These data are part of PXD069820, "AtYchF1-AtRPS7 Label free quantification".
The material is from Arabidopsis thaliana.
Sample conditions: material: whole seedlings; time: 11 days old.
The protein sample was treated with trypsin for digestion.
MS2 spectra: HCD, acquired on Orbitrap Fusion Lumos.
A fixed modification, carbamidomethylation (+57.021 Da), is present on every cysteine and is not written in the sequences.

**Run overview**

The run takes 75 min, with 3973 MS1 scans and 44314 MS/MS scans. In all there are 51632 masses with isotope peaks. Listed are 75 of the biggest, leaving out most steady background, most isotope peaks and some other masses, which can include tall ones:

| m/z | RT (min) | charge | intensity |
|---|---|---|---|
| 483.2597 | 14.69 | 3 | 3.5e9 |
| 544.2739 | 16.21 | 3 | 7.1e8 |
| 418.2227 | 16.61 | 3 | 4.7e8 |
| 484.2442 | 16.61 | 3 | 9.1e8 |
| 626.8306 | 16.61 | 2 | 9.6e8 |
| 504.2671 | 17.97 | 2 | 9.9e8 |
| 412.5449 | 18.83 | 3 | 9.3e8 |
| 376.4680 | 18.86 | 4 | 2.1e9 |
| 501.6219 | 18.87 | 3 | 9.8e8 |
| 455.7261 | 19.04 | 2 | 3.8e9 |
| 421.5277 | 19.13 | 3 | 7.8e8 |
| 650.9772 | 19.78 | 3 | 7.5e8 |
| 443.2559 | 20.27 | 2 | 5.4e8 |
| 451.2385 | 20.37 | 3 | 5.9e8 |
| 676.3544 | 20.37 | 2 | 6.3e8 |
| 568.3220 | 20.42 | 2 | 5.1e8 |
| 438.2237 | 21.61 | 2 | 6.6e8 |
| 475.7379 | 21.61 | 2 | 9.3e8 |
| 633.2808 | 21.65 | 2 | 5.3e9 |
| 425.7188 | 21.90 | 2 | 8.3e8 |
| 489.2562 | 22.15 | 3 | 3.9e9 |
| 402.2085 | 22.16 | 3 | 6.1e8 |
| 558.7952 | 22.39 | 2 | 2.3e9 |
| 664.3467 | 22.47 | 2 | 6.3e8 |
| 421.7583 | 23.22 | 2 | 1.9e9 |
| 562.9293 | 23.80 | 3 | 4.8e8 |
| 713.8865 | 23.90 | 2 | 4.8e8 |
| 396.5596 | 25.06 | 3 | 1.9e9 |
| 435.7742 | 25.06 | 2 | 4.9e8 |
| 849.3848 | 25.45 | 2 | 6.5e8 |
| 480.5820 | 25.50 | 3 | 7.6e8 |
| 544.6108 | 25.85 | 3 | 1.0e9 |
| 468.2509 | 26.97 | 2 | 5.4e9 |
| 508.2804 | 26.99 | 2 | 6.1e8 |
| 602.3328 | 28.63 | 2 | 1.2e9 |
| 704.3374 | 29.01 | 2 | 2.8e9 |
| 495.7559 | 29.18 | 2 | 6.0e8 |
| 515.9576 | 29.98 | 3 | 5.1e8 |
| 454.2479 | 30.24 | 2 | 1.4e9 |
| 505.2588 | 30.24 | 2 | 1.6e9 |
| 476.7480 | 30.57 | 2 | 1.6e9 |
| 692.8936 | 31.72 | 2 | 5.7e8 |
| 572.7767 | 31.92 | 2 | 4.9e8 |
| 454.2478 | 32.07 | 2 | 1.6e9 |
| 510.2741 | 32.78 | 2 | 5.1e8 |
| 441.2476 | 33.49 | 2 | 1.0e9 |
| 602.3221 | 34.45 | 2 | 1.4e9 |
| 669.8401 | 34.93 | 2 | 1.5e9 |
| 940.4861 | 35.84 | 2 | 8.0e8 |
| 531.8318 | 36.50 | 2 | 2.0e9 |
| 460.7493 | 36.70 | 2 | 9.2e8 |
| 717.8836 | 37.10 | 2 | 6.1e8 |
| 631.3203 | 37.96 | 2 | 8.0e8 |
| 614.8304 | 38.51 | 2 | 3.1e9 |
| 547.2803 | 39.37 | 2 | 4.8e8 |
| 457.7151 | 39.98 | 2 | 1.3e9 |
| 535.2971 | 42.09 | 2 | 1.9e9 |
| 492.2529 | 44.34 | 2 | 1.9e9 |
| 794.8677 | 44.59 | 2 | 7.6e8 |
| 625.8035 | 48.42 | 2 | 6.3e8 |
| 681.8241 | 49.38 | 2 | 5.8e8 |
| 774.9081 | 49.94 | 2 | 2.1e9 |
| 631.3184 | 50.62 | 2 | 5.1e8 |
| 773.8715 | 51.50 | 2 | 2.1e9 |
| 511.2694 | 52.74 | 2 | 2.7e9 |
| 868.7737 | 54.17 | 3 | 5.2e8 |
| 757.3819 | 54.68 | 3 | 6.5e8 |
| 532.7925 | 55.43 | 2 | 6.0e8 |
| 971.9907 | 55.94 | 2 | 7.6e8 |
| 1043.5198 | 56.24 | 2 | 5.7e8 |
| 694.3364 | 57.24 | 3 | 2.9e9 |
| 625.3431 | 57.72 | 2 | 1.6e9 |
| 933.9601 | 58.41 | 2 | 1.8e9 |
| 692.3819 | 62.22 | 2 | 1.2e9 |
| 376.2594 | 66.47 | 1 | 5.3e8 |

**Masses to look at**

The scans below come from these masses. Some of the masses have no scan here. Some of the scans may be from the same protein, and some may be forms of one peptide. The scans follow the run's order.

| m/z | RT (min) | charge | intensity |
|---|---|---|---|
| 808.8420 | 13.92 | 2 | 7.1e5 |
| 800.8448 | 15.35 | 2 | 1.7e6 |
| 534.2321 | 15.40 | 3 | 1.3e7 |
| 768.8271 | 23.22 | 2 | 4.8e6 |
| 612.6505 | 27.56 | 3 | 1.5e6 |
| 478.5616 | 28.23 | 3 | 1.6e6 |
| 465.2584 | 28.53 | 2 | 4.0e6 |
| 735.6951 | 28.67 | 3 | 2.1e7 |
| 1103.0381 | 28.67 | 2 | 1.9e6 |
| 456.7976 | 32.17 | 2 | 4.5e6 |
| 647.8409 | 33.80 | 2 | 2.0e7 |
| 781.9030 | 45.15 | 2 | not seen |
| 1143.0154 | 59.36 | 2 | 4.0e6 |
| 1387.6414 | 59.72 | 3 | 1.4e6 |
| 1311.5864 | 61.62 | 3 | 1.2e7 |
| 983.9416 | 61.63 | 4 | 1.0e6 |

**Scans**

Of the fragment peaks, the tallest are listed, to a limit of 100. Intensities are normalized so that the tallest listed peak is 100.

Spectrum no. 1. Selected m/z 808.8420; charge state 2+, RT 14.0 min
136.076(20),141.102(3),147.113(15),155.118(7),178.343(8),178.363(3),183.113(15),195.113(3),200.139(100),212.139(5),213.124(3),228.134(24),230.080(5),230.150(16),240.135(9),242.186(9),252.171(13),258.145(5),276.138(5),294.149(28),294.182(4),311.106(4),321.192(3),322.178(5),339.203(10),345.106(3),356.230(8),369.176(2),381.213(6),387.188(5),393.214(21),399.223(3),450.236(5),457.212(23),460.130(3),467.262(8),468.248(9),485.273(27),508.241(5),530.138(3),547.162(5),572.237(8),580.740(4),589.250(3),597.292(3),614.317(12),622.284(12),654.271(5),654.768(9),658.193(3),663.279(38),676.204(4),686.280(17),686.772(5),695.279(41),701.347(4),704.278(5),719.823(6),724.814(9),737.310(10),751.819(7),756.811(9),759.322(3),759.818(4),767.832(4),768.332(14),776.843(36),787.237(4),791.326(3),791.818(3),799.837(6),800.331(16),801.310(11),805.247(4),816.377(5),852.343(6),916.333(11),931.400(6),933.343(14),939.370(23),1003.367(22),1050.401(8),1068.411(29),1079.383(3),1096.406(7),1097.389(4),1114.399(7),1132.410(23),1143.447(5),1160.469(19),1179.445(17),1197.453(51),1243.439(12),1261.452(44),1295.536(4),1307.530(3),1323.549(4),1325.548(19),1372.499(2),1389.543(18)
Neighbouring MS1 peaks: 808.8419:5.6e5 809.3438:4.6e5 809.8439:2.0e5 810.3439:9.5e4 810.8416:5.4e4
Assignments:
136.08	imm Y
147.11	y1+
200.14	a2+
228.13	b2+
230.15	y2-CH4SO+
240.14	KE-H2O internal
242.19	LK internal
258.15	KE internal
276.14	y2-H2O+
294.15	y2+
311.11	YM(ox) internal
339.20	b3-NH3+
345.11	DDN internal
356.23	b3+
369.18	KEE-H2O internal
387.19	KEE internal
393.21	y3-CH4SO+
457.21	y3+
460.13	DDND internal
467.26	b4-H2O+
468.25	b4-NH3+
485.27	b4+
508.24	y4-CH4SO+
572.24	y4+
580.74	b10++
597.29	b5-NH3+
614.32	b5+
622.28	y5-CH4SO+
663.28	y11-CH4SO++
686.28	y5+
695.28	y11++
701.35	b6+
719.82	y12-CH4SO++
737.31	y6-CH4SO+
751.82	y12++
776.84	p-CH4SO++
799.84	p-H2O++
800.33	p-NH3++
801.31	y6+
816.38	b7+
852.34	y7-CH4SO+
916.33	y7+
931.40	b8+
939.37	y8-CH4SO+
1003.37	y8+
1068.41	y9-CH4SO+
1114.40	y9-H2O+
1132.41	y9+
1143.45	b10-NH3+
1160.47	b10+
1197.45	y10-CH4SO+
1243.44	y10-H2O+
1261.45	y10+
1325.55	y11-CH4SO+
1389.54	y11+
Matches: {"NLKEESDDNDYM(ox)K": "near certain, 99%"}
From: Annexin D2 (ANN2, Q9XEE2)

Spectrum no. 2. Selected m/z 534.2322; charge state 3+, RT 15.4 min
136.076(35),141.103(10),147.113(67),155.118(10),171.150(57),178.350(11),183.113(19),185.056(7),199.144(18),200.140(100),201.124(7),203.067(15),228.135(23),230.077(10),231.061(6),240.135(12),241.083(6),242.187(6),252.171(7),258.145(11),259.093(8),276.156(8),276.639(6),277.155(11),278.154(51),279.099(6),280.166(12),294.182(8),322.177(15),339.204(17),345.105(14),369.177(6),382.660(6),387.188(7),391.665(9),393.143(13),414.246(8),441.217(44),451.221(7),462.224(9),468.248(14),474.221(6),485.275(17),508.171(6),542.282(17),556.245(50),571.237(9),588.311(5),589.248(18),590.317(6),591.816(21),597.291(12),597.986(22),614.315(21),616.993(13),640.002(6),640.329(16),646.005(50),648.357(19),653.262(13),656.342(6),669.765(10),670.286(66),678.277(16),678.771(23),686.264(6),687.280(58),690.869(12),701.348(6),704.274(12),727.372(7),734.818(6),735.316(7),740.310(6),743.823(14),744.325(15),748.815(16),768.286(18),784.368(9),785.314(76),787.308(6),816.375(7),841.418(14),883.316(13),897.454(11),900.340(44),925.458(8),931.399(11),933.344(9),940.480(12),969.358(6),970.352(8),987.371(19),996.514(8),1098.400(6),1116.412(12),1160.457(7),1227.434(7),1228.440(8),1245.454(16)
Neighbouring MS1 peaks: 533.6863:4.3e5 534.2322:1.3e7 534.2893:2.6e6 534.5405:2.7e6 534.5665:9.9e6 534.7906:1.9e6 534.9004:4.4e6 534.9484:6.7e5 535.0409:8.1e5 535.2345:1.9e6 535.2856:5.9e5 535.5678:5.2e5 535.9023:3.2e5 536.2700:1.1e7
Compared with scan 1, the neutral mass is about 15.99 Da lighter. The peaks in common include that scan's b2+, b4+, b5+, b6+, b7+, b8+ and y1+. Shifted by that mass: that scan's y2+ to 278.15, y3+ to 441.22, y4+ to 556.25, y5+ to 670.29, y6+ to 785.31.
Assignments:
136.08	imm Y
147.11	y1+
185.06	SD-H2O internal
200.14	a2+
203.07	SD internal
228.14	b2+
230.08	DN internal
231.06	DD internal
240.14	KE-H2O internal
241.08	EE-H2O internal
242.19	LK internal
258.15	KE internal
259.09	EE internal
278.15	y2+
279.10	DY internal
339.20	b3-NH3+
345.11	DDN internal
369.18	KEE-H2O internal
387.19	KEE internal
393.14	NDY internal
441.22	y3+
468.25	b4-NH3+
474.22	KEES internal
485.28	b4+
508.17	DNDY internal
556.25	y4+
597.29	b5-NH3+
614.32	b5+
653.26	y5-NH3+
670.29	y5+
678.28	y11-H2O++
678.77	y11-NH3++
687.28	y11++
701.35	b6+
734.82	y12-H2O++
735.32	y12-NH3++
743.82	y12++
744.33	y12++ isotope
768.29	y6-NH3+
785.31	y6+
816.38	b7+
883.32	y7-NH3+
900.34	y7+
931.40	b8+
969.36	y8-H2O+
970.35	y8-NH3+
987.37	y8+
1098.40	y9-H2O+
1116.41	y9+
1228.44	y10-NH3+
1245.45	y10+
Matches: {"NLKEESDDNDYMK": "near certain, 99%"}
From: Annexin D2 (ANN2, Q9XEE2)

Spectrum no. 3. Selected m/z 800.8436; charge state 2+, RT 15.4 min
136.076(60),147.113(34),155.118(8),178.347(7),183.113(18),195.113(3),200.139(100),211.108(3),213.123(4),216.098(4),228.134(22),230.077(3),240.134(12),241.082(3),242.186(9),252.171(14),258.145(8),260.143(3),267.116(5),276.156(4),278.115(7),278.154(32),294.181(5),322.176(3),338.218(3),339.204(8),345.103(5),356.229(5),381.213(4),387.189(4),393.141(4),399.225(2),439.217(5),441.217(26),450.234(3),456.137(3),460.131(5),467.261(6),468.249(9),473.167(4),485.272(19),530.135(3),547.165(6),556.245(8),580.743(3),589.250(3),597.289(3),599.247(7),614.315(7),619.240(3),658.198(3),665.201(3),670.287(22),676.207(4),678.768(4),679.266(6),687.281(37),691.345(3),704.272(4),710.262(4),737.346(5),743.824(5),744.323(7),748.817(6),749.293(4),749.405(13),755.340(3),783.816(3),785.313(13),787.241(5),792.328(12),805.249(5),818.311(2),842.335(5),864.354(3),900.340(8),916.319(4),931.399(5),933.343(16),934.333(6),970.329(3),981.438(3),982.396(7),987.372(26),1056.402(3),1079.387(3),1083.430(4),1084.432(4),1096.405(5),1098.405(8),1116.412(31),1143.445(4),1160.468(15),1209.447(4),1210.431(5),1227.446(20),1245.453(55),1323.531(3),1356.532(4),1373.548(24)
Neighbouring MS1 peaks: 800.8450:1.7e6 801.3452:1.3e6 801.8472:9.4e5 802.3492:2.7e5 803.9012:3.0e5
The same neutral mass as scan 2, at another charge and at about the same time. Recurring here: that scan's y5+, y6+, y7+, y8+, y9+, y10+, y11++ and y12++.
Assignments:
136.08	imm Y
147.11	y1+
200.14	a2+
211.11	b2-NH3+
228.13	b2+
230.08	DN internal
240.13	KE-H2O internal
242.19	LK internal
258.15	KE internal
260.14	y2-H2O+
278.15	y2+
338.22	b3-H2O+
339.20	b3-NH3+
345.10	DDN internal
356.23	b3+
387.19	KEE internal
393.14	NDY internal
441.22	y3+
460.13	DDND internal
467.26	b4-H2O+
468.25	b4-NH3+
485.27	b4+
556.25	y4+
580.74	b10++
597.29	b5-NH3+
614.32	b5+
670.29	y5+
678.77	y11-NH3++
679.27	y11-NH3++ isotope
687.28	y11++
743.82	y12++
744.32	y12++ isotope
785.31	y6+
792.33	p-NH3++
900.34	y7+
931.40	b8+
987.37	y8+
1098.41	y9-H2O+
1116.41	y9+
1143.45	b10-NH3+
1160.47	b10+
1227.45	y10-H2O+
1245.45	y10+
1323.53	b11+
1356.53	y11-NH3+
1373.55	y11+
Matches: {"NLKEESDDNDYMK": "near certain, 99%"}
From: Annexin D2 (ANN2, Q9XEE2)

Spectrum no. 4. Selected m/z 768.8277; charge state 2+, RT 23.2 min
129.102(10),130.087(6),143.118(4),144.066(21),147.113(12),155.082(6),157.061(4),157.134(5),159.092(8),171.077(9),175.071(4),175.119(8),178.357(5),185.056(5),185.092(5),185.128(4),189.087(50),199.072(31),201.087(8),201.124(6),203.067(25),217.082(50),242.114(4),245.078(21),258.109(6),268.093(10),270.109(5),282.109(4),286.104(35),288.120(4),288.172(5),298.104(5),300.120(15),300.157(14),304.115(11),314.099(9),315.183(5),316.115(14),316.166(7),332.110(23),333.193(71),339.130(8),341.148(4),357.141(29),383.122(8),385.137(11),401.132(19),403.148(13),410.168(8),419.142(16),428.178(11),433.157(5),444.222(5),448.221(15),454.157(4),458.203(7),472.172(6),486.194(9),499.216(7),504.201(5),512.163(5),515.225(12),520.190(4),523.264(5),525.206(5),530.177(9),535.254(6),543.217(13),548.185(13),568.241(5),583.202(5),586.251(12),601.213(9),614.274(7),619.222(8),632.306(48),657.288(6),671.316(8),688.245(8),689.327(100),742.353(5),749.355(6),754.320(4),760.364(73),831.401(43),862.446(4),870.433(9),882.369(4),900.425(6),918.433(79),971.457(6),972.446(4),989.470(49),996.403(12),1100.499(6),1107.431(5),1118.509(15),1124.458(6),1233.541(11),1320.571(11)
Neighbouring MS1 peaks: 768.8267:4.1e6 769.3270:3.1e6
Assignments:
129.10	y1-H2O+
130.09	y1-NH3+
147.11	y1+
155.08	GP internal
159.09	imm W
175.07	SD-CO internal
185.06	SD-H2O internal
185.09	PS internal
189.09	a2+
199.07	b2-H2O+
201.09	EA internal
203.07	SD internal
217.08	b2+
242.11	GPS internal
245.08	DE internal
270.11	EAS-H2O internal
282.11	PSD-H2O internal
286.10	b3-H2O+
288.12	EAS internal
298.10	DEA-H2O internal
300.12	PSD internal
304.12	b3+
314.10	SDE-H2O internal
315.18	y2-H2O+
316.12	DEA internal
316.17	y2-NH3+
332.11	SDE internal
333.19	y2+
357.14	GPSD internal
401.13	b4-H2O+
403.15	SDEA internal
419.14	b4+
433.16	TSDE internal
448.22	y3+
520.19	a5+
530.18	b5-H2O+
535.25	y4+
548.19	b5+
601.21	b6-H2O+
619.22	b6+
632.31	y5+
671.32	y6-H2O+
688.25	b7-H2O+
689.33	y6+
742.35	y7-H2O+
760.36	y7+
831.40	y8+
900.43	y9-H2O+
918.43	y9+
971.46	y10-H2O+
972.45	y10-NH3+
989.47	y10+
1100.50	y11-H2O+
1118.51	y11+
1233.54	y12+
1320.57	y13+
Matches: {"DTSDEASAAGPSDWK": "near certain, 99%"}
From: AT3g23700/MYM9_3 (SRRP1, Q9LK47)

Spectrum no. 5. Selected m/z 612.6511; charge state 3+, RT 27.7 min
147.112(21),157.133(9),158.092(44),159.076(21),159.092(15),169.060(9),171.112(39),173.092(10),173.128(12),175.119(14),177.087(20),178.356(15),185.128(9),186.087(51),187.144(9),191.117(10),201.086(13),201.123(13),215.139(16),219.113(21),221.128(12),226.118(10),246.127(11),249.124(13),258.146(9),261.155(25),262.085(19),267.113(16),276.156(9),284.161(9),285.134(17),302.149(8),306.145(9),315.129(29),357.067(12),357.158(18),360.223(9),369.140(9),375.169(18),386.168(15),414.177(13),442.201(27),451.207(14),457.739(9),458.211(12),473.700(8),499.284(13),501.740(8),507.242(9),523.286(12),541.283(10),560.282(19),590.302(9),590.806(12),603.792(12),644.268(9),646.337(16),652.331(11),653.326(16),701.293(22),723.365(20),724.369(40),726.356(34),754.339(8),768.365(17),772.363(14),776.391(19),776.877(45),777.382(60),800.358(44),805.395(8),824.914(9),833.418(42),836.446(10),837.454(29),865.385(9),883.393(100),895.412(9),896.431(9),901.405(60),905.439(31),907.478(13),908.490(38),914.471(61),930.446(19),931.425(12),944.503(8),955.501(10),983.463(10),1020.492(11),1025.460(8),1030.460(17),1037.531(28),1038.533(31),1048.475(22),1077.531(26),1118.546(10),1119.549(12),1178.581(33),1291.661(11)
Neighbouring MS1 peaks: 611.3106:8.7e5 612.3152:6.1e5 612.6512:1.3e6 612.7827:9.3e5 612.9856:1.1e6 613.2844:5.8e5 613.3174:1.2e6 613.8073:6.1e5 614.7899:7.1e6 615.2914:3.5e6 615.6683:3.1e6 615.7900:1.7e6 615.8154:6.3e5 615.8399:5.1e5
Assignments:
147.11	y1+
171.11	b2+
258.15	y2-H2O+
276.16	y2+
357.16	ITC-H2O internal
375.17	ITC internal
414.18	HFE internal
457.74	y7++
560.28	y4+
646.34	y10++
726.36	y11++
768.37	y12-NH3++
776.88	y12++
777.38	y12++ isotope
833.42	y13++
914.47	y7+
1077.53	y8+
1178.58	y9+
1291.66	y10+
Matches: {"AVITCLTYPEKHFEK": "near certain, 99%"}
From: Annexin D2 (ANN2, Q9XEE2)
Apparently also in the isolation window: NAEALAEYVNK (2+), giving b2+ 186.09, y2+ 261.16, b3+ 315.13, y3+ 360.22, b4+ 386.17, y4+ 523.29, y5+ 652.33, y6+ 723.37, y7+ 836.45

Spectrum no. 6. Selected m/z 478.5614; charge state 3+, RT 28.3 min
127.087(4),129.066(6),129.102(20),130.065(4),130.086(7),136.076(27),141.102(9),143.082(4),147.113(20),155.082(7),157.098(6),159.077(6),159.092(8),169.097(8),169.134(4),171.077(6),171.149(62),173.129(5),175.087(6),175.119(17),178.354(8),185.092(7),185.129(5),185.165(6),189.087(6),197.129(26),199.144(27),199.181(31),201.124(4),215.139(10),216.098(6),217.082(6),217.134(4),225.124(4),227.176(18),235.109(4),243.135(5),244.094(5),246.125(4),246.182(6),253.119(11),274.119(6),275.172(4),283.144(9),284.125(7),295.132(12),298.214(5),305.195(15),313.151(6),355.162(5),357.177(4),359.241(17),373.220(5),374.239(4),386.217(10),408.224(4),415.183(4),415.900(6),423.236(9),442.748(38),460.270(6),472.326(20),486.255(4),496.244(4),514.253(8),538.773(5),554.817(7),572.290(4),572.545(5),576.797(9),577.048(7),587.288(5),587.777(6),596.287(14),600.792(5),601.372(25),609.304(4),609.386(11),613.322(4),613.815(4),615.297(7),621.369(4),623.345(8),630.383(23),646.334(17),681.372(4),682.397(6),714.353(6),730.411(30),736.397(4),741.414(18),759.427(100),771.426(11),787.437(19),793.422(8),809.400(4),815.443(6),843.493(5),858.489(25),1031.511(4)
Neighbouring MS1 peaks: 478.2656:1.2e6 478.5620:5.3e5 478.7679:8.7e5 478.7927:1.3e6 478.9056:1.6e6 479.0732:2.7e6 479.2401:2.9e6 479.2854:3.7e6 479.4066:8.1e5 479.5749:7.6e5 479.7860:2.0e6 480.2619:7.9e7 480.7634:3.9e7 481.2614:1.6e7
Assignments:
129.10	y1-H2O+
130.09	y1-NH3+
136.08	imm Y
147.11	y1+
159.09	imm W
189.09	a2+
201.12	y2-NH3+
217.08	b2+
408.22	y7++
600.79	y10-NH3++
609.30	y10++
815.44	y7+
1031.51	y9+
Matches: {"TDWDTPHYLSAK": "very likely, 90%"}
From: Glycolate oxidase 3 (GLO5, O49506)

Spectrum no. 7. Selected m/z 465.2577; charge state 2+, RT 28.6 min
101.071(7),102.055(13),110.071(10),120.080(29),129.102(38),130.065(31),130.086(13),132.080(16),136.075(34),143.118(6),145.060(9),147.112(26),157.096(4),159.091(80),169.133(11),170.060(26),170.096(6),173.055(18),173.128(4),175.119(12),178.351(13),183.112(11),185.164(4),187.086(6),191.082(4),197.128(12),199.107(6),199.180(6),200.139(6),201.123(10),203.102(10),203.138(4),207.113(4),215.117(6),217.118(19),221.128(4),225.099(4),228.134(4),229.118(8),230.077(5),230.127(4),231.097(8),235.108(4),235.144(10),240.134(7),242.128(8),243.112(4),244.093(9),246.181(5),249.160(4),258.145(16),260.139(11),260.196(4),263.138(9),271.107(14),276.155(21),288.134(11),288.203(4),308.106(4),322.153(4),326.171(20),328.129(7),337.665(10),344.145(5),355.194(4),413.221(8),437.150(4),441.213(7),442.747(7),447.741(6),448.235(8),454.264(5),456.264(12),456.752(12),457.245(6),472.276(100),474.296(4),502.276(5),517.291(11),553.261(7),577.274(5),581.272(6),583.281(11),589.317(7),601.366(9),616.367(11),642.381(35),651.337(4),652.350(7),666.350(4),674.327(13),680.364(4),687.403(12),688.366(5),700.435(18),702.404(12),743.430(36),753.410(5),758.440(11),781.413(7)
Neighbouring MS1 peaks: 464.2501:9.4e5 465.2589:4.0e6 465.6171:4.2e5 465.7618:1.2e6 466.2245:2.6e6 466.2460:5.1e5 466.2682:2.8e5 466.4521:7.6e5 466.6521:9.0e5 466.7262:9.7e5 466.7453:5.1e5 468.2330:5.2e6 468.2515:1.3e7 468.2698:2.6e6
Assignments:
102.06	imm E
129.10	y1-H2O+
130.09	y1-NH3+
143.12	a2+
147.11	y1+
246.18	y2+
413.22	b5+
456.75	p-NH3++
517.29	y5+
688.37	y7+
Matches: {"LGANGAAEVK": "likely, 70%"}
From: Probable serine/threonine protein kinase IRE4 (IRE4, F4HPN2), if the peptide is right

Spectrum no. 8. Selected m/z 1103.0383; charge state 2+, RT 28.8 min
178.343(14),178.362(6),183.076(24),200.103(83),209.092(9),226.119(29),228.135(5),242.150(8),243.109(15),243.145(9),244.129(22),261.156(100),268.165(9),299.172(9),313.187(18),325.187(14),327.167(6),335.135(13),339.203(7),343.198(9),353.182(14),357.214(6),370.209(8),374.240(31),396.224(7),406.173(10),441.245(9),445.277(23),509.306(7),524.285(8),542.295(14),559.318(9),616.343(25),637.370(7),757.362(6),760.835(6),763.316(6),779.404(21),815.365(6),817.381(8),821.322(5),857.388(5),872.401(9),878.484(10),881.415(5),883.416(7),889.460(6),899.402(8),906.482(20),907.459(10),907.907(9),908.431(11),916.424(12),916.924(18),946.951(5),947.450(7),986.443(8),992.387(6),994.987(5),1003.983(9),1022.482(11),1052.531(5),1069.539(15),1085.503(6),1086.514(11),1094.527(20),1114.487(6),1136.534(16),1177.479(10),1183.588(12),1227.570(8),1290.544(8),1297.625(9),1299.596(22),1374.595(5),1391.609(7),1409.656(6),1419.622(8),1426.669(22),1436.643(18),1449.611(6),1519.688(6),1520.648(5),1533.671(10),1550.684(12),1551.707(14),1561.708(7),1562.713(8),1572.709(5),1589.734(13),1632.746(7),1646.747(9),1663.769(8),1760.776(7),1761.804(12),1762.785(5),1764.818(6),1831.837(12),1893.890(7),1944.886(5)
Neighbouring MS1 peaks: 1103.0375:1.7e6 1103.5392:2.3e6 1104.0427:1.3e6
Assignments:
183.08	b2-NH3+
200.10	b2+
228.14	LN internal
242.15	QL internal
243.11	GNA internal
243.15	y2-H2O+
244.13	y2-NH3+
261.16	y2+
299.17	QLG internal
313.19	b3+
335.14	YGN internal
343.20	LGAT internal
353.18	b4-NH3+
357.21	y3-NH3+
370.21	b4+
374.24	y3+
406.17	YGNA internal
441.25	b5+
445.28	y4+
524.29	b6-H2O+
542.30	b6+
559.32	y5+
616.34	y6+
637.37	b7-H2O+
779.40	y7+
815.37	b15-NH3++
872.40	b16-NH3++
878.48	a9+
889.46	b9-NH3+
906.48	b9+
907.91	b17-NH3++
916.42	b17++
916.92	b17++ isotope
946.95	y17++
947.45	y17++ isotope
994.99	y18-NH3++
1022.48	y9+
1052.53	b10-NH3+
1069.54	b10+
1094.53	p-NH3++
1136.53	y10+
1183.59	b11+
1297.63	b12+
1299.60	y11+
1409.66	b13-NH3+
1419.62	y12-NH3+
1426.67	b13+
1436.64	y12+
1533.67	y13-NH3+
1550.68	y13+
1572.71	b14-NH3+
1589.73	b14+
1646.75	b15+
1663.77	y14+
1760.78	b16+
1764.82	y15+
1831.84	b17+
Matches: {"AQLGATLNHYNNEYGNAINK": "near certain, 99%"}
From: Annexin D2 (ANN2, Q9XEE2)

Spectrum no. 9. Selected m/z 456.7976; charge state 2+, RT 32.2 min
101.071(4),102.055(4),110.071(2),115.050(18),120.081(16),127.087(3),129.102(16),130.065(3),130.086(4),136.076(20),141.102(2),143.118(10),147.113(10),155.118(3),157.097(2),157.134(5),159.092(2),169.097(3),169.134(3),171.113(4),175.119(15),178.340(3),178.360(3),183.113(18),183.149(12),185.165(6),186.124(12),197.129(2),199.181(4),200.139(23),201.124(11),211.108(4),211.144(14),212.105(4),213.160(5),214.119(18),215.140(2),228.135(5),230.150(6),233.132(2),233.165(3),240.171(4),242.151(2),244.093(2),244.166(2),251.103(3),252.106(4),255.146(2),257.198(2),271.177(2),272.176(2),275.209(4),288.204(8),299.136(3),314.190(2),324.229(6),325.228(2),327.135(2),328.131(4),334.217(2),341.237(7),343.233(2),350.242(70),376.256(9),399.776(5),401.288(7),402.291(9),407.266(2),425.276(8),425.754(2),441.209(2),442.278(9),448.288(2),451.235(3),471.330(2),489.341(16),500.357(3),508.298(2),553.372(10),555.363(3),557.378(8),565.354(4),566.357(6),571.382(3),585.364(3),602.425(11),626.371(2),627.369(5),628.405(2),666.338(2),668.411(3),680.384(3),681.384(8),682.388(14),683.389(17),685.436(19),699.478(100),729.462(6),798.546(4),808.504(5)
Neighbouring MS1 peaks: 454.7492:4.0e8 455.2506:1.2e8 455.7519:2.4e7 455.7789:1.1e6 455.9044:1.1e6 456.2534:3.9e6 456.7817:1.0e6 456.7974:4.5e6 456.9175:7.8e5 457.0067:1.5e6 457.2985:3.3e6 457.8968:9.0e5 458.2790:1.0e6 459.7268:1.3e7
Assignments:
101.07	imm Q
129.10	y1-H2O+
130.09	y1-NH3+
147.11	y1+
186.12	a2+
214.12	b2+
244.17	y4++
350.24	y6++
399.78	y7++
448.29	p-NH3++
699.48	y6+
798.55	y7+
Matches: {"NVVIQLVK": "long shot, 35%", "LNVPLTKK": "long shot, 35%"}
From: Glycolate oxidase 3 (GLO5, O49506), if the peptide is right

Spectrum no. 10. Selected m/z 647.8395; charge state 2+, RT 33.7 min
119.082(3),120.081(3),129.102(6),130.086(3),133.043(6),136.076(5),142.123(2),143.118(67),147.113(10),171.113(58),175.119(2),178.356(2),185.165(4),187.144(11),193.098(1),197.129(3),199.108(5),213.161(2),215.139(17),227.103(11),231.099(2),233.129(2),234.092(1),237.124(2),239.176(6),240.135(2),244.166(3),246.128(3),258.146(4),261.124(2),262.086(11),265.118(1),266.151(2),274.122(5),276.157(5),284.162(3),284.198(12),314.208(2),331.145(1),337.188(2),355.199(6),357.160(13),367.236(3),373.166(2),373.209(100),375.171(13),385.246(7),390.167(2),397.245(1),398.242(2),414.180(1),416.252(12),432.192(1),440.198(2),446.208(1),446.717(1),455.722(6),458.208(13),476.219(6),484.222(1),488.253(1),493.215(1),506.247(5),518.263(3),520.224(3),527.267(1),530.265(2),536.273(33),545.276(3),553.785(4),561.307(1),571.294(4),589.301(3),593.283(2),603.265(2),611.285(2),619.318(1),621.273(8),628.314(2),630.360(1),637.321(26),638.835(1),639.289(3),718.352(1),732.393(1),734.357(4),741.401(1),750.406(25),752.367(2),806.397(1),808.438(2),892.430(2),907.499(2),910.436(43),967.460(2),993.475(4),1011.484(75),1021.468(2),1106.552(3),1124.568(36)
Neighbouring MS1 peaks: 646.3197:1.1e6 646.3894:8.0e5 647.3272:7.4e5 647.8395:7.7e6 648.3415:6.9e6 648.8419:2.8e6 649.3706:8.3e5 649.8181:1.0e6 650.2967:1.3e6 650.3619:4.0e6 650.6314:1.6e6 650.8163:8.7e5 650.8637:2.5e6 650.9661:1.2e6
Against scan 5, this peptide measures about 541.27 Da lighter. The peaks in common include scan 5's b2+, y1+ and y2+. Shifted by that mass, divided by the ion's charge: that scan's y7+ to 373.21 (y3+ here), y8+ to 536.27 (y4+ here), y9+ to 637.32 (y5+ here), y10+ to 750.41 (y6+ here), y11++ to 455.72 (y7++ here).
Assignments:
129.10	y1-H2O+
130.09	y1-NH3+
133.04	imm C(cam)
136.08	imm Y
143.12	a2+
147.11	y1+
171.11	b2+
185.17	VI-CO internal
187.14	IT-CO internal
197.13	IT-H2O internal
199.11	PE-CO internal
213.16	VI internal
215.14	IT internal
227.10	PE internal
233.13	YP-CO internal
234.09	TC-CO internal
237.12	TY-CO internal
246.13	CL-CO internal
258.15	y2-H2O+
261.12	YP internal
262.09	TC internal
265.12	TY internal
274.12	CL internal
276.16	y2+
284.20	b3+
314.21	VIT internal
355.20	y3-H2O+
357.16	ITC-H2O internal
367.24	b4-H2O+
373.21	y3+
375.17	ITC internal
385.25	b4+
390.17	YPE internal
446.72	y7-H2O++
455.72	y7++
476.22	TCLT internal
488.25	ITCL internal
506.25	y8++
518.26	y4-H2O+
527.27	b5-H2O+
536.27	y4+
545.28	b5+
553.79	y9-H2O++
637.32	y5+
638.84	p-H2O++
732.39	y6-H2O+
741.40	b7-H2O+
750.41	y6+
892.43	y7-H2O+
910.44	y7+
993.48	y8-H2O+
1011.48	y8+
1106.55	y9-H2O+
1124.57	y9+
Matches: {"AVITCLTYPEK": "near certain, 99%"}
From: Annexin D2 (ANN2, Q9XEE2)

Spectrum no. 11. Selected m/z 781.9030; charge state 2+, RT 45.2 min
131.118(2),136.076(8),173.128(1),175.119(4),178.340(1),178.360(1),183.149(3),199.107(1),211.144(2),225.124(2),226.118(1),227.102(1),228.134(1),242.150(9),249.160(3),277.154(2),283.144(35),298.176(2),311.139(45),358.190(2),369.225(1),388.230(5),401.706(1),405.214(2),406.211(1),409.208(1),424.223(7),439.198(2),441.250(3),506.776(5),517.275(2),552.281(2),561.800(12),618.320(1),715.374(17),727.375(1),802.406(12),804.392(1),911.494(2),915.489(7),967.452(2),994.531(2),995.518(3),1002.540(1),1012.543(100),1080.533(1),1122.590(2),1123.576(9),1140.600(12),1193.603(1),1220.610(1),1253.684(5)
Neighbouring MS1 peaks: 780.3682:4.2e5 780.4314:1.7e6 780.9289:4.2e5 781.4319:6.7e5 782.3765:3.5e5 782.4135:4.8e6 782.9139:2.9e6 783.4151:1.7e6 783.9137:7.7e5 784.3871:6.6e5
Assignments:
136.08	imm Y
175.12	y1+
226.12	b3-H2O+
1220.61	y10+
Matches: {"VGSVEDYGAFIHLR": "toss-up, 60%"}
From: AT3g23700/MYM9_3 (SRRP1, Q9LK47), if the peptide is right
Apparently also in the isolation window: FYIQPLSPTEAAAR (2+), giving b2+ 311.14, y4+ 388.23, b3+ 424.22, y5+ 517.28, b4+ 552.28, y6+ 618.32, y7+ 715.37, y8+ 802.41, y9+ 915.49, y10+ 1012.54, y11+ 1140.60, y12+ 1253.68

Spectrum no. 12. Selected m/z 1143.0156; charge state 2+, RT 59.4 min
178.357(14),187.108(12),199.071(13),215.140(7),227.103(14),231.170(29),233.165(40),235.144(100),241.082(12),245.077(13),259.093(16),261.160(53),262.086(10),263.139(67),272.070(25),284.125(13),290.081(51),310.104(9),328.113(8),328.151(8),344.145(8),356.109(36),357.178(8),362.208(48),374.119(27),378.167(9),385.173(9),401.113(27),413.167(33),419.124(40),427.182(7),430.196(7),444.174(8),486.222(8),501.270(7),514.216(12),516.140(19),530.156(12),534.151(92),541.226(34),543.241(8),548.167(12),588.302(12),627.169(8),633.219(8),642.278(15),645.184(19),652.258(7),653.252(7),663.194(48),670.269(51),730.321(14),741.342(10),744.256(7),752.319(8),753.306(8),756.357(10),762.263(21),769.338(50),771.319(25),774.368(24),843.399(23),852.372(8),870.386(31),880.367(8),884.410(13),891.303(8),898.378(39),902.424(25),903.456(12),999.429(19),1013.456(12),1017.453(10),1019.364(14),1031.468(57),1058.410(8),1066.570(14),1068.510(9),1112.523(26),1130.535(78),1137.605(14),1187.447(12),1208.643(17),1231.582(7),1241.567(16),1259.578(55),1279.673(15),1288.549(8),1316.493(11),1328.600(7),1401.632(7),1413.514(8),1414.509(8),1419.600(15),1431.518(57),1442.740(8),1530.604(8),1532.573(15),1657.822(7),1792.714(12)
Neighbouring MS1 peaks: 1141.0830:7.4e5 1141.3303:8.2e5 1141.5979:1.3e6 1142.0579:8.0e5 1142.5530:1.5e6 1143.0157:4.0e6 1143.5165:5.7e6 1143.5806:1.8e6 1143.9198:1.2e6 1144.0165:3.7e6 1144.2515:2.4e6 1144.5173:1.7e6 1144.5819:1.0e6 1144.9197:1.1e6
Assignments:
231.17	y2+
233.17	a2+
261.16	b2+
284.13	PEG internal
328.15	TPE internal
344.15	EDV internal
356.11	EED-H2O internal
357.18	QEV internal
362.21	b3+
374.12	EED internal
378.17	DVY internal
385.17	TPEG internal
401.11	ECE-H2O internal
413.17	PEGE internal
419.12	ECE internal
444.17	EGEQ internal
486.22	EQEV internal
534.15	CEED internal
541.23	PEGEQ internal
548.17	ECEE internal
588.30	b5+
670.27	PEGEQE internal
756.36	b7-H2O+
774.37	b7+
884.41	b8-H2O+
902.42	b8+
1013.46	b9-H2O+
1031.47	b9+
1112.52	b10-H2O+
1130.54	b10+
1231.58	a11+
1241.57	b11-H2O+
1259.58	b11+
1419.60	b12+
1792.71	b15+
Matches: {"FITPEGEQEVECEEDVYVL": "near certain, 99%"}
From: Ferredoxin-1, chloroplastic (FD1, O04090)

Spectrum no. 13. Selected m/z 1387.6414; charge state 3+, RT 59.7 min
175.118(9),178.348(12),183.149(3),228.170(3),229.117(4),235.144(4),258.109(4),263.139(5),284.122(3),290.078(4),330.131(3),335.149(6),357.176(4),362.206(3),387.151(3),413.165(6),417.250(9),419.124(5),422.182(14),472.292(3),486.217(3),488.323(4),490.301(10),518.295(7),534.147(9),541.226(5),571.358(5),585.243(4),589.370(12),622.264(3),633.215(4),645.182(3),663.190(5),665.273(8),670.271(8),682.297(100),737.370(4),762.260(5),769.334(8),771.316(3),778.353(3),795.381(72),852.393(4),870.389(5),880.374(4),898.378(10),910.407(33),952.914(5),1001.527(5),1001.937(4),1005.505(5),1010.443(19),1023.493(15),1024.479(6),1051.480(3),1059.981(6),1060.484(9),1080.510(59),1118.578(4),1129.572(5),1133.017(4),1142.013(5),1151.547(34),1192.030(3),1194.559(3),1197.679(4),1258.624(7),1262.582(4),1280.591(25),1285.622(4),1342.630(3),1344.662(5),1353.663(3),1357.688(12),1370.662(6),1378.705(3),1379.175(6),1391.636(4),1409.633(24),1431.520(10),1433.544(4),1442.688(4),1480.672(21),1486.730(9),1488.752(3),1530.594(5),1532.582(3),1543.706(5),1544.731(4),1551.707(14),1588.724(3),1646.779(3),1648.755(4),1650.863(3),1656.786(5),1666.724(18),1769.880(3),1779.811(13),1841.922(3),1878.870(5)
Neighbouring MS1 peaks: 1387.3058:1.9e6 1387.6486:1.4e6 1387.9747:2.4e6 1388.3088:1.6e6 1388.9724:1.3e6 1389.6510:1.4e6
Assignments:
175.12	y1+
228.17	b2+
229.12	EV internal
235.14	VY-CO internal
258.11	EQ internal
263.14	VY internal
284.12	y4-H2O++
290.08	EC internal
330.13	AEE internal
335.15	y2+
357.18	QEV internal
362.21	FIT internal
387.15	EQE internal
413.17	PEGE internal
419.12	ECE internal
422.18	y3+
486.22	EQEV internal
488.32	b4+
490.30	KFIT internal
534.15	CEED internal
541.23	PEGEQ internal
571.36	b5-H2O+
585.24	y4+
589.37	b5+
665.27	y5-NH3+
682.30	y5+
778.35	y6-NH3+
795.38	y6+
910.41	y7+
1001.53	b9+
1001.94	b17-NH3++
1010.44	b17++
1023.49	y8+
1059.98	b18++
1060.48	b18++ isotope
1080.51	y9+
1151.55	y10+
1258.62	b11+
1262.58	y11-H2O+
1280.59	y11+
1357.69	b12+
1391.64	y12-H2O+
1409.63	y12+
1480.67	y13+
1486.73	b13+
1551.71	y14+
1646.78	b14+
1666.72	y15+
1779.81	y16+
1878.87	y17+
Matches: {"VKFITPEGEQEVECEEDVYVLDAAEEAGLDLPYSCR via the M+1 peak": "near certain, 99%"}
From: Ferredoxin-1, chloroplastic (FD1, O04090)

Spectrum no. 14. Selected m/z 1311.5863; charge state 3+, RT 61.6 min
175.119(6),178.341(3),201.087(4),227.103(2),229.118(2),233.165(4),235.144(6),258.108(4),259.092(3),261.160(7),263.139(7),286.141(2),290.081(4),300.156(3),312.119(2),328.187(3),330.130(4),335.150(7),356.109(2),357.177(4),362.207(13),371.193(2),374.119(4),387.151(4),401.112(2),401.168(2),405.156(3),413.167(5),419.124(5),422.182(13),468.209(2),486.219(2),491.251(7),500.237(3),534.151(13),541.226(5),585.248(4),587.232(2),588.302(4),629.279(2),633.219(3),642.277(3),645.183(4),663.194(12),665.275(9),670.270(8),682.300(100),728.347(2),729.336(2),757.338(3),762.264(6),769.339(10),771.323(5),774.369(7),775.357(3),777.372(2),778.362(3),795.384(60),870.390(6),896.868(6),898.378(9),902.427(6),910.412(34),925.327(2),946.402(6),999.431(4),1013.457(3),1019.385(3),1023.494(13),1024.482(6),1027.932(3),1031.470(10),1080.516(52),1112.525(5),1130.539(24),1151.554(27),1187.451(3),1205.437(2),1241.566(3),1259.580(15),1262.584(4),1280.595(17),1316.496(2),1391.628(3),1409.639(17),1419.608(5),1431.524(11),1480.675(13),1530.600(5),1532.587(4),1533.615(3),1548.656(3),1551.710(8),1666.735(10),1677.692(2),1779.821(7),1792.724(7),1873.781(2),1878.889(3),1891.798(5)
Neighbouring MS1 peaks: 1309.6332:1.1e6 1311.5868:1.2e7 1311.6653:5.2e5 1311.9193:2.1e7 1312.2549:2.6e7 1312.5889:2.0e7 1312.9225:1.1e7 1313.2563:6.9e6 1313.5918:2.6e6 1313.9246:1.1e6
Relative to scan 12, the neutral mass is about 1647.72 Da heavier. The peaks in common include that scan's b5+, b7+, b8+, b9+, b10+, b11+, b12+ and b15+. Moved by the same mass: scan 12's y2+ to 1878.89 (y17+ here).
Assignments:
175.12	y1+
201.09	AE internal
227.10	PE internal
229.12	EV internal
233.17	a2+
235.14	VY-CO internal
258.11	EQ internal
259.09	EE internal
261.16	b2+
263.14	VY internal
286.14	GLD internal
290.08	EC internal
300.16	LDA internal
312.12	AEE-H2O internal
328.19	VLD internal
330.13	AEE internal
335.15	y2+
356.11	EED-H2O internal
357.18	QEV internal
362.21	b3+
371.19	LDAA internal
374.12	EED internal
387.15	EQE internal
401.11	ECE-H2O internal
401.17	AAEE internal
405.16	y3-NH3+
413.17	PEGE internal
419.12	ECE internal
422.18	y3+
486.22	EQEV internal
491.25	YVLD internal
534.15	CEED internal
541.23	PEGEQ internal
585.25	y4+
588.30	b5+
665.28	y5-NH3+
670.27	PEGEQE internal
682.30	y5+
774.37	b7+
777.37	y6-H2O+
778.36	y6-NH3+
795.38	y6+
902.43	b8+
910.41	y7+
1013.46	b9-H2O+
1023.49	y8+
1031.47	b9+
1080.52	y9+
1112.53	b10-H2O+
1130.54	b10+
1151.55	y10+
1241.57	b11-H2O+
1259.58	b11+
1262.58	y11-H2O+
1280.60	y11+
1391.63	y12-H2O+
1409.64	y12+
1419.61	b12+
1480.68	y13+
1548.66	b13+
1551.71	y14+
1666.74	y15+
1677.69	b14+
1779.82	y16+
1792.72	b15+
1873.78	b16-H2O+
1878.89	y17+
1891.80	b16+
Matches: {"FITPEGEQEVECEEDVYVLDAAEEAGLDLPYSCR": "near certain, 99%"}
From: Ferredoxin-1, chloroplastic (FD1, O04090)

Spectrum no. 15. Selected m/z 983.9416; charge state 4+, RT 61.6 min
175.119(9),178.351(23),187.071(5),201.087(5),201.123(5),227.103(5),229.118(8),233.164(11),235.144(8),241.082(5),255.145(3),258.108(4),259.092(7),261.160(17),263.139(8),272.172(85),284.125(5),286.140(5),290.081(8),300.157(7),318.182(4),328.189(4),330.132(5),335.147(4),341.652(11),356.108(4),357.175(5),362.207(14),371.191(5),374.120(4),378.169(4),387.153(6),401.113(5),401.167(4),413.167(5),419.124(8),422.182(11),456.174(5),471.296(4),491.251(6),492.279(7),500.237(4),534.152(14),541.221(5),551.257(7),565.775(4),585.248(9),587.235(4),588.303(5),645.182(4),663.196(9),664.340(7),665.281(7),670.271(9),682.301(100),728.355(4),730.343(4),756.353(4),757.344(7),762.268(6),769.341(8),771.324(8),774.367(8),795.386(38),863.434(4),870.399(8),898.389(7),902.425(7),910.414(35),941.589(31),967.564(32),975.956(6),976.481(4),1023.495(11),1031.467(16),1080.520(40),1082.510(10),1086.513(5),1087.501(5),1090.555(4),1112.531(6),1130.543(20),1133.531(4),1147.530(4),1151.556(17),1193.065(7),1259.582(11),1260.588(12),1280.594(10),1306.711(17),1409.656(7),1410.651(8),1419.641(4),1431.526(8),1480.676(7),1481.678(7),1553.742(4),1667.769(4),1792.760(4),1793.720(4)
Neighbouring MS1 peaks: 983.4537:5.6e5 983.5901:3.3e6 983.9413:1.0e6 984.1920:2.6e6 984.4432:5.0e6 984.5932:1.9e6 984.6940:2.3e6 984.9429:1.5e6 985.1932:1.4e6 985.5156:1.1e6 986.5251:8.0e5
Same neutral mass as scan 14, at another charge and at about the same time. The peaks in common include scan 14's y6+, y7+, y8+, y9+, y10+, y11+, y12+ and y13+.
Assignments:
175.12	y1+
187.07	EG internal
201.09	AE internal
201.12	EV-CO internal
227.10	PE internal
229.12	EV internal
233.16	a2+
235.14	VY-CO internal
241.08	EE-H2O internal
258.11	EQ internal
259.09	EE internal
261.16	b2+
263.14	VY internal
284.13	y4-H2O++
286.14	GLD internal
290.08	EC internal
300.16	LDA internal
328.19	VLD internal
330.13	AEE internal
335.15	y2+
341.65	y5++
356.11	EED-H2O internal
357.18	QEV internal
362.21	b3+
371.19	LDAA internal
374.12	EED internal
378.17	DVY internal
387.15	EQE internal
401.11	ECE-H2O internal
401.17	AAEE internal
413.17	PEGE internal
419.12	ECE internal
422.18	y3+
491.25	YVLD internal
534.15	CEED internal
585.25	y4+
588.30	b5+
665.28	y5-NH3+
670.27	PEGEQE internal
682.30	y5+
756.35	b7-H2O+
774.37	b7+
795.39	y6+
902.43	b8+
910.41	y7+
1023.50	y8+
1031.47	b9+
1080.52	y9+
1112.53	b10-H2O+
1130.54	b10+
1133.53	y10-H2O+
1151.56	y10+
1193.07	y21++
1259.58	b11+
1260.59	b11+ isotope
1280.59	y11+
1409.66	y12+
1410.65	y12+ isotope
1480.68	y13+
1481.68	y13+ isotope
Matches: {"FITPEGEQEVECEEDVYVLDAAEEAGLDLPYSCR": "near certain, 99%"}
From: Ferredoxin-1, chloroplastic (FD1, O04090)

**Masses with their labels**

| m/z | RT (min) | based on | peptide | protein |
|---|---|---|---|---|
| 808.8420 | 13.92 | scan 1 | NLKEESDDNDYM(ox)K | ANN2 |
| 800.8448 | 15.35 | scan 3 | NLKEESDDNDYMK | ANN2 |
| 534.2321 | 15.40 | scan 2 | NLKEESDDNDYMK | ANN2 |
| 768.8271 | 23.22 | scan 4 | DTSDEASAAGPSDWK | SRRP1 |
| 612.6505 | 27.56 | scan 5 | AVITCLTYPEKHFEK | ANN2 |
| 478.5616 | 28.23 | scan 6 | TDWDTPHYLSAK | GLO5 |
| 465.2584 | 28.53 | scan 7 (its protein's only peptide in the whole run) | LGANGAAEVK (uncertain) | IRE4, if the peptide is right (rests on one peptide) |
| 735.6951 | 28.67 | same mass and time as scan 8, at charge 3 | AQLGATLNHYNNEYGNAINK | ANN2 |
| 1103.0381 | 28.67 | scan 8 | AQLGATLNHYNNEYGNAINK | ANN2 |
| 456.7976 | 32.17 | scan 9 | NVVIQLVK (only a guess) | GLO5, if the peptide is right |
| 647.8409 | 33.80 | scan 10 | AVITCLTYPEK | ANN2 |
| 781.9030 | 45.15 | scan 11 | VGSVEDYGAFIHLR (uncertain) | SRRP1, if the peptide is right |
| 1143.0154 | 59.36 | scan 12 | FITPEGEQEVECEEDVYVL | FD1 |
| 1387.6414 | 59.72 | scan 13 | VKFITPEGEQEVECEEDVYVLDAAEEAGLDLPYSCR via the M+1 peak | FD1 |
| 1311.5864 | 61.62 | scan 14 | FITPEGEQEVECEEDVYVLDAAEEAGLDLPYSCR | FD1 |
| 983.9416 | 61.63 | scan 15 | FITPEGEQEVECEEDVYVLDAAEEAGLDLPYSCR | FD1 |

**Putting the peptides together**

- Scans 1, 2, 3, 5, 8 and 10: 4 peptides of Annexin D2 (ANN2, Q9XEE2). These scans cover residues 199-231 and 235-249 of its 317 residues.
- Scans 12, 13, 14 and 15: 3 peptides of Ferredoxin-1, chloroplastic (FD1, O04090). These scans cover residues 57-92 of its 148 residues.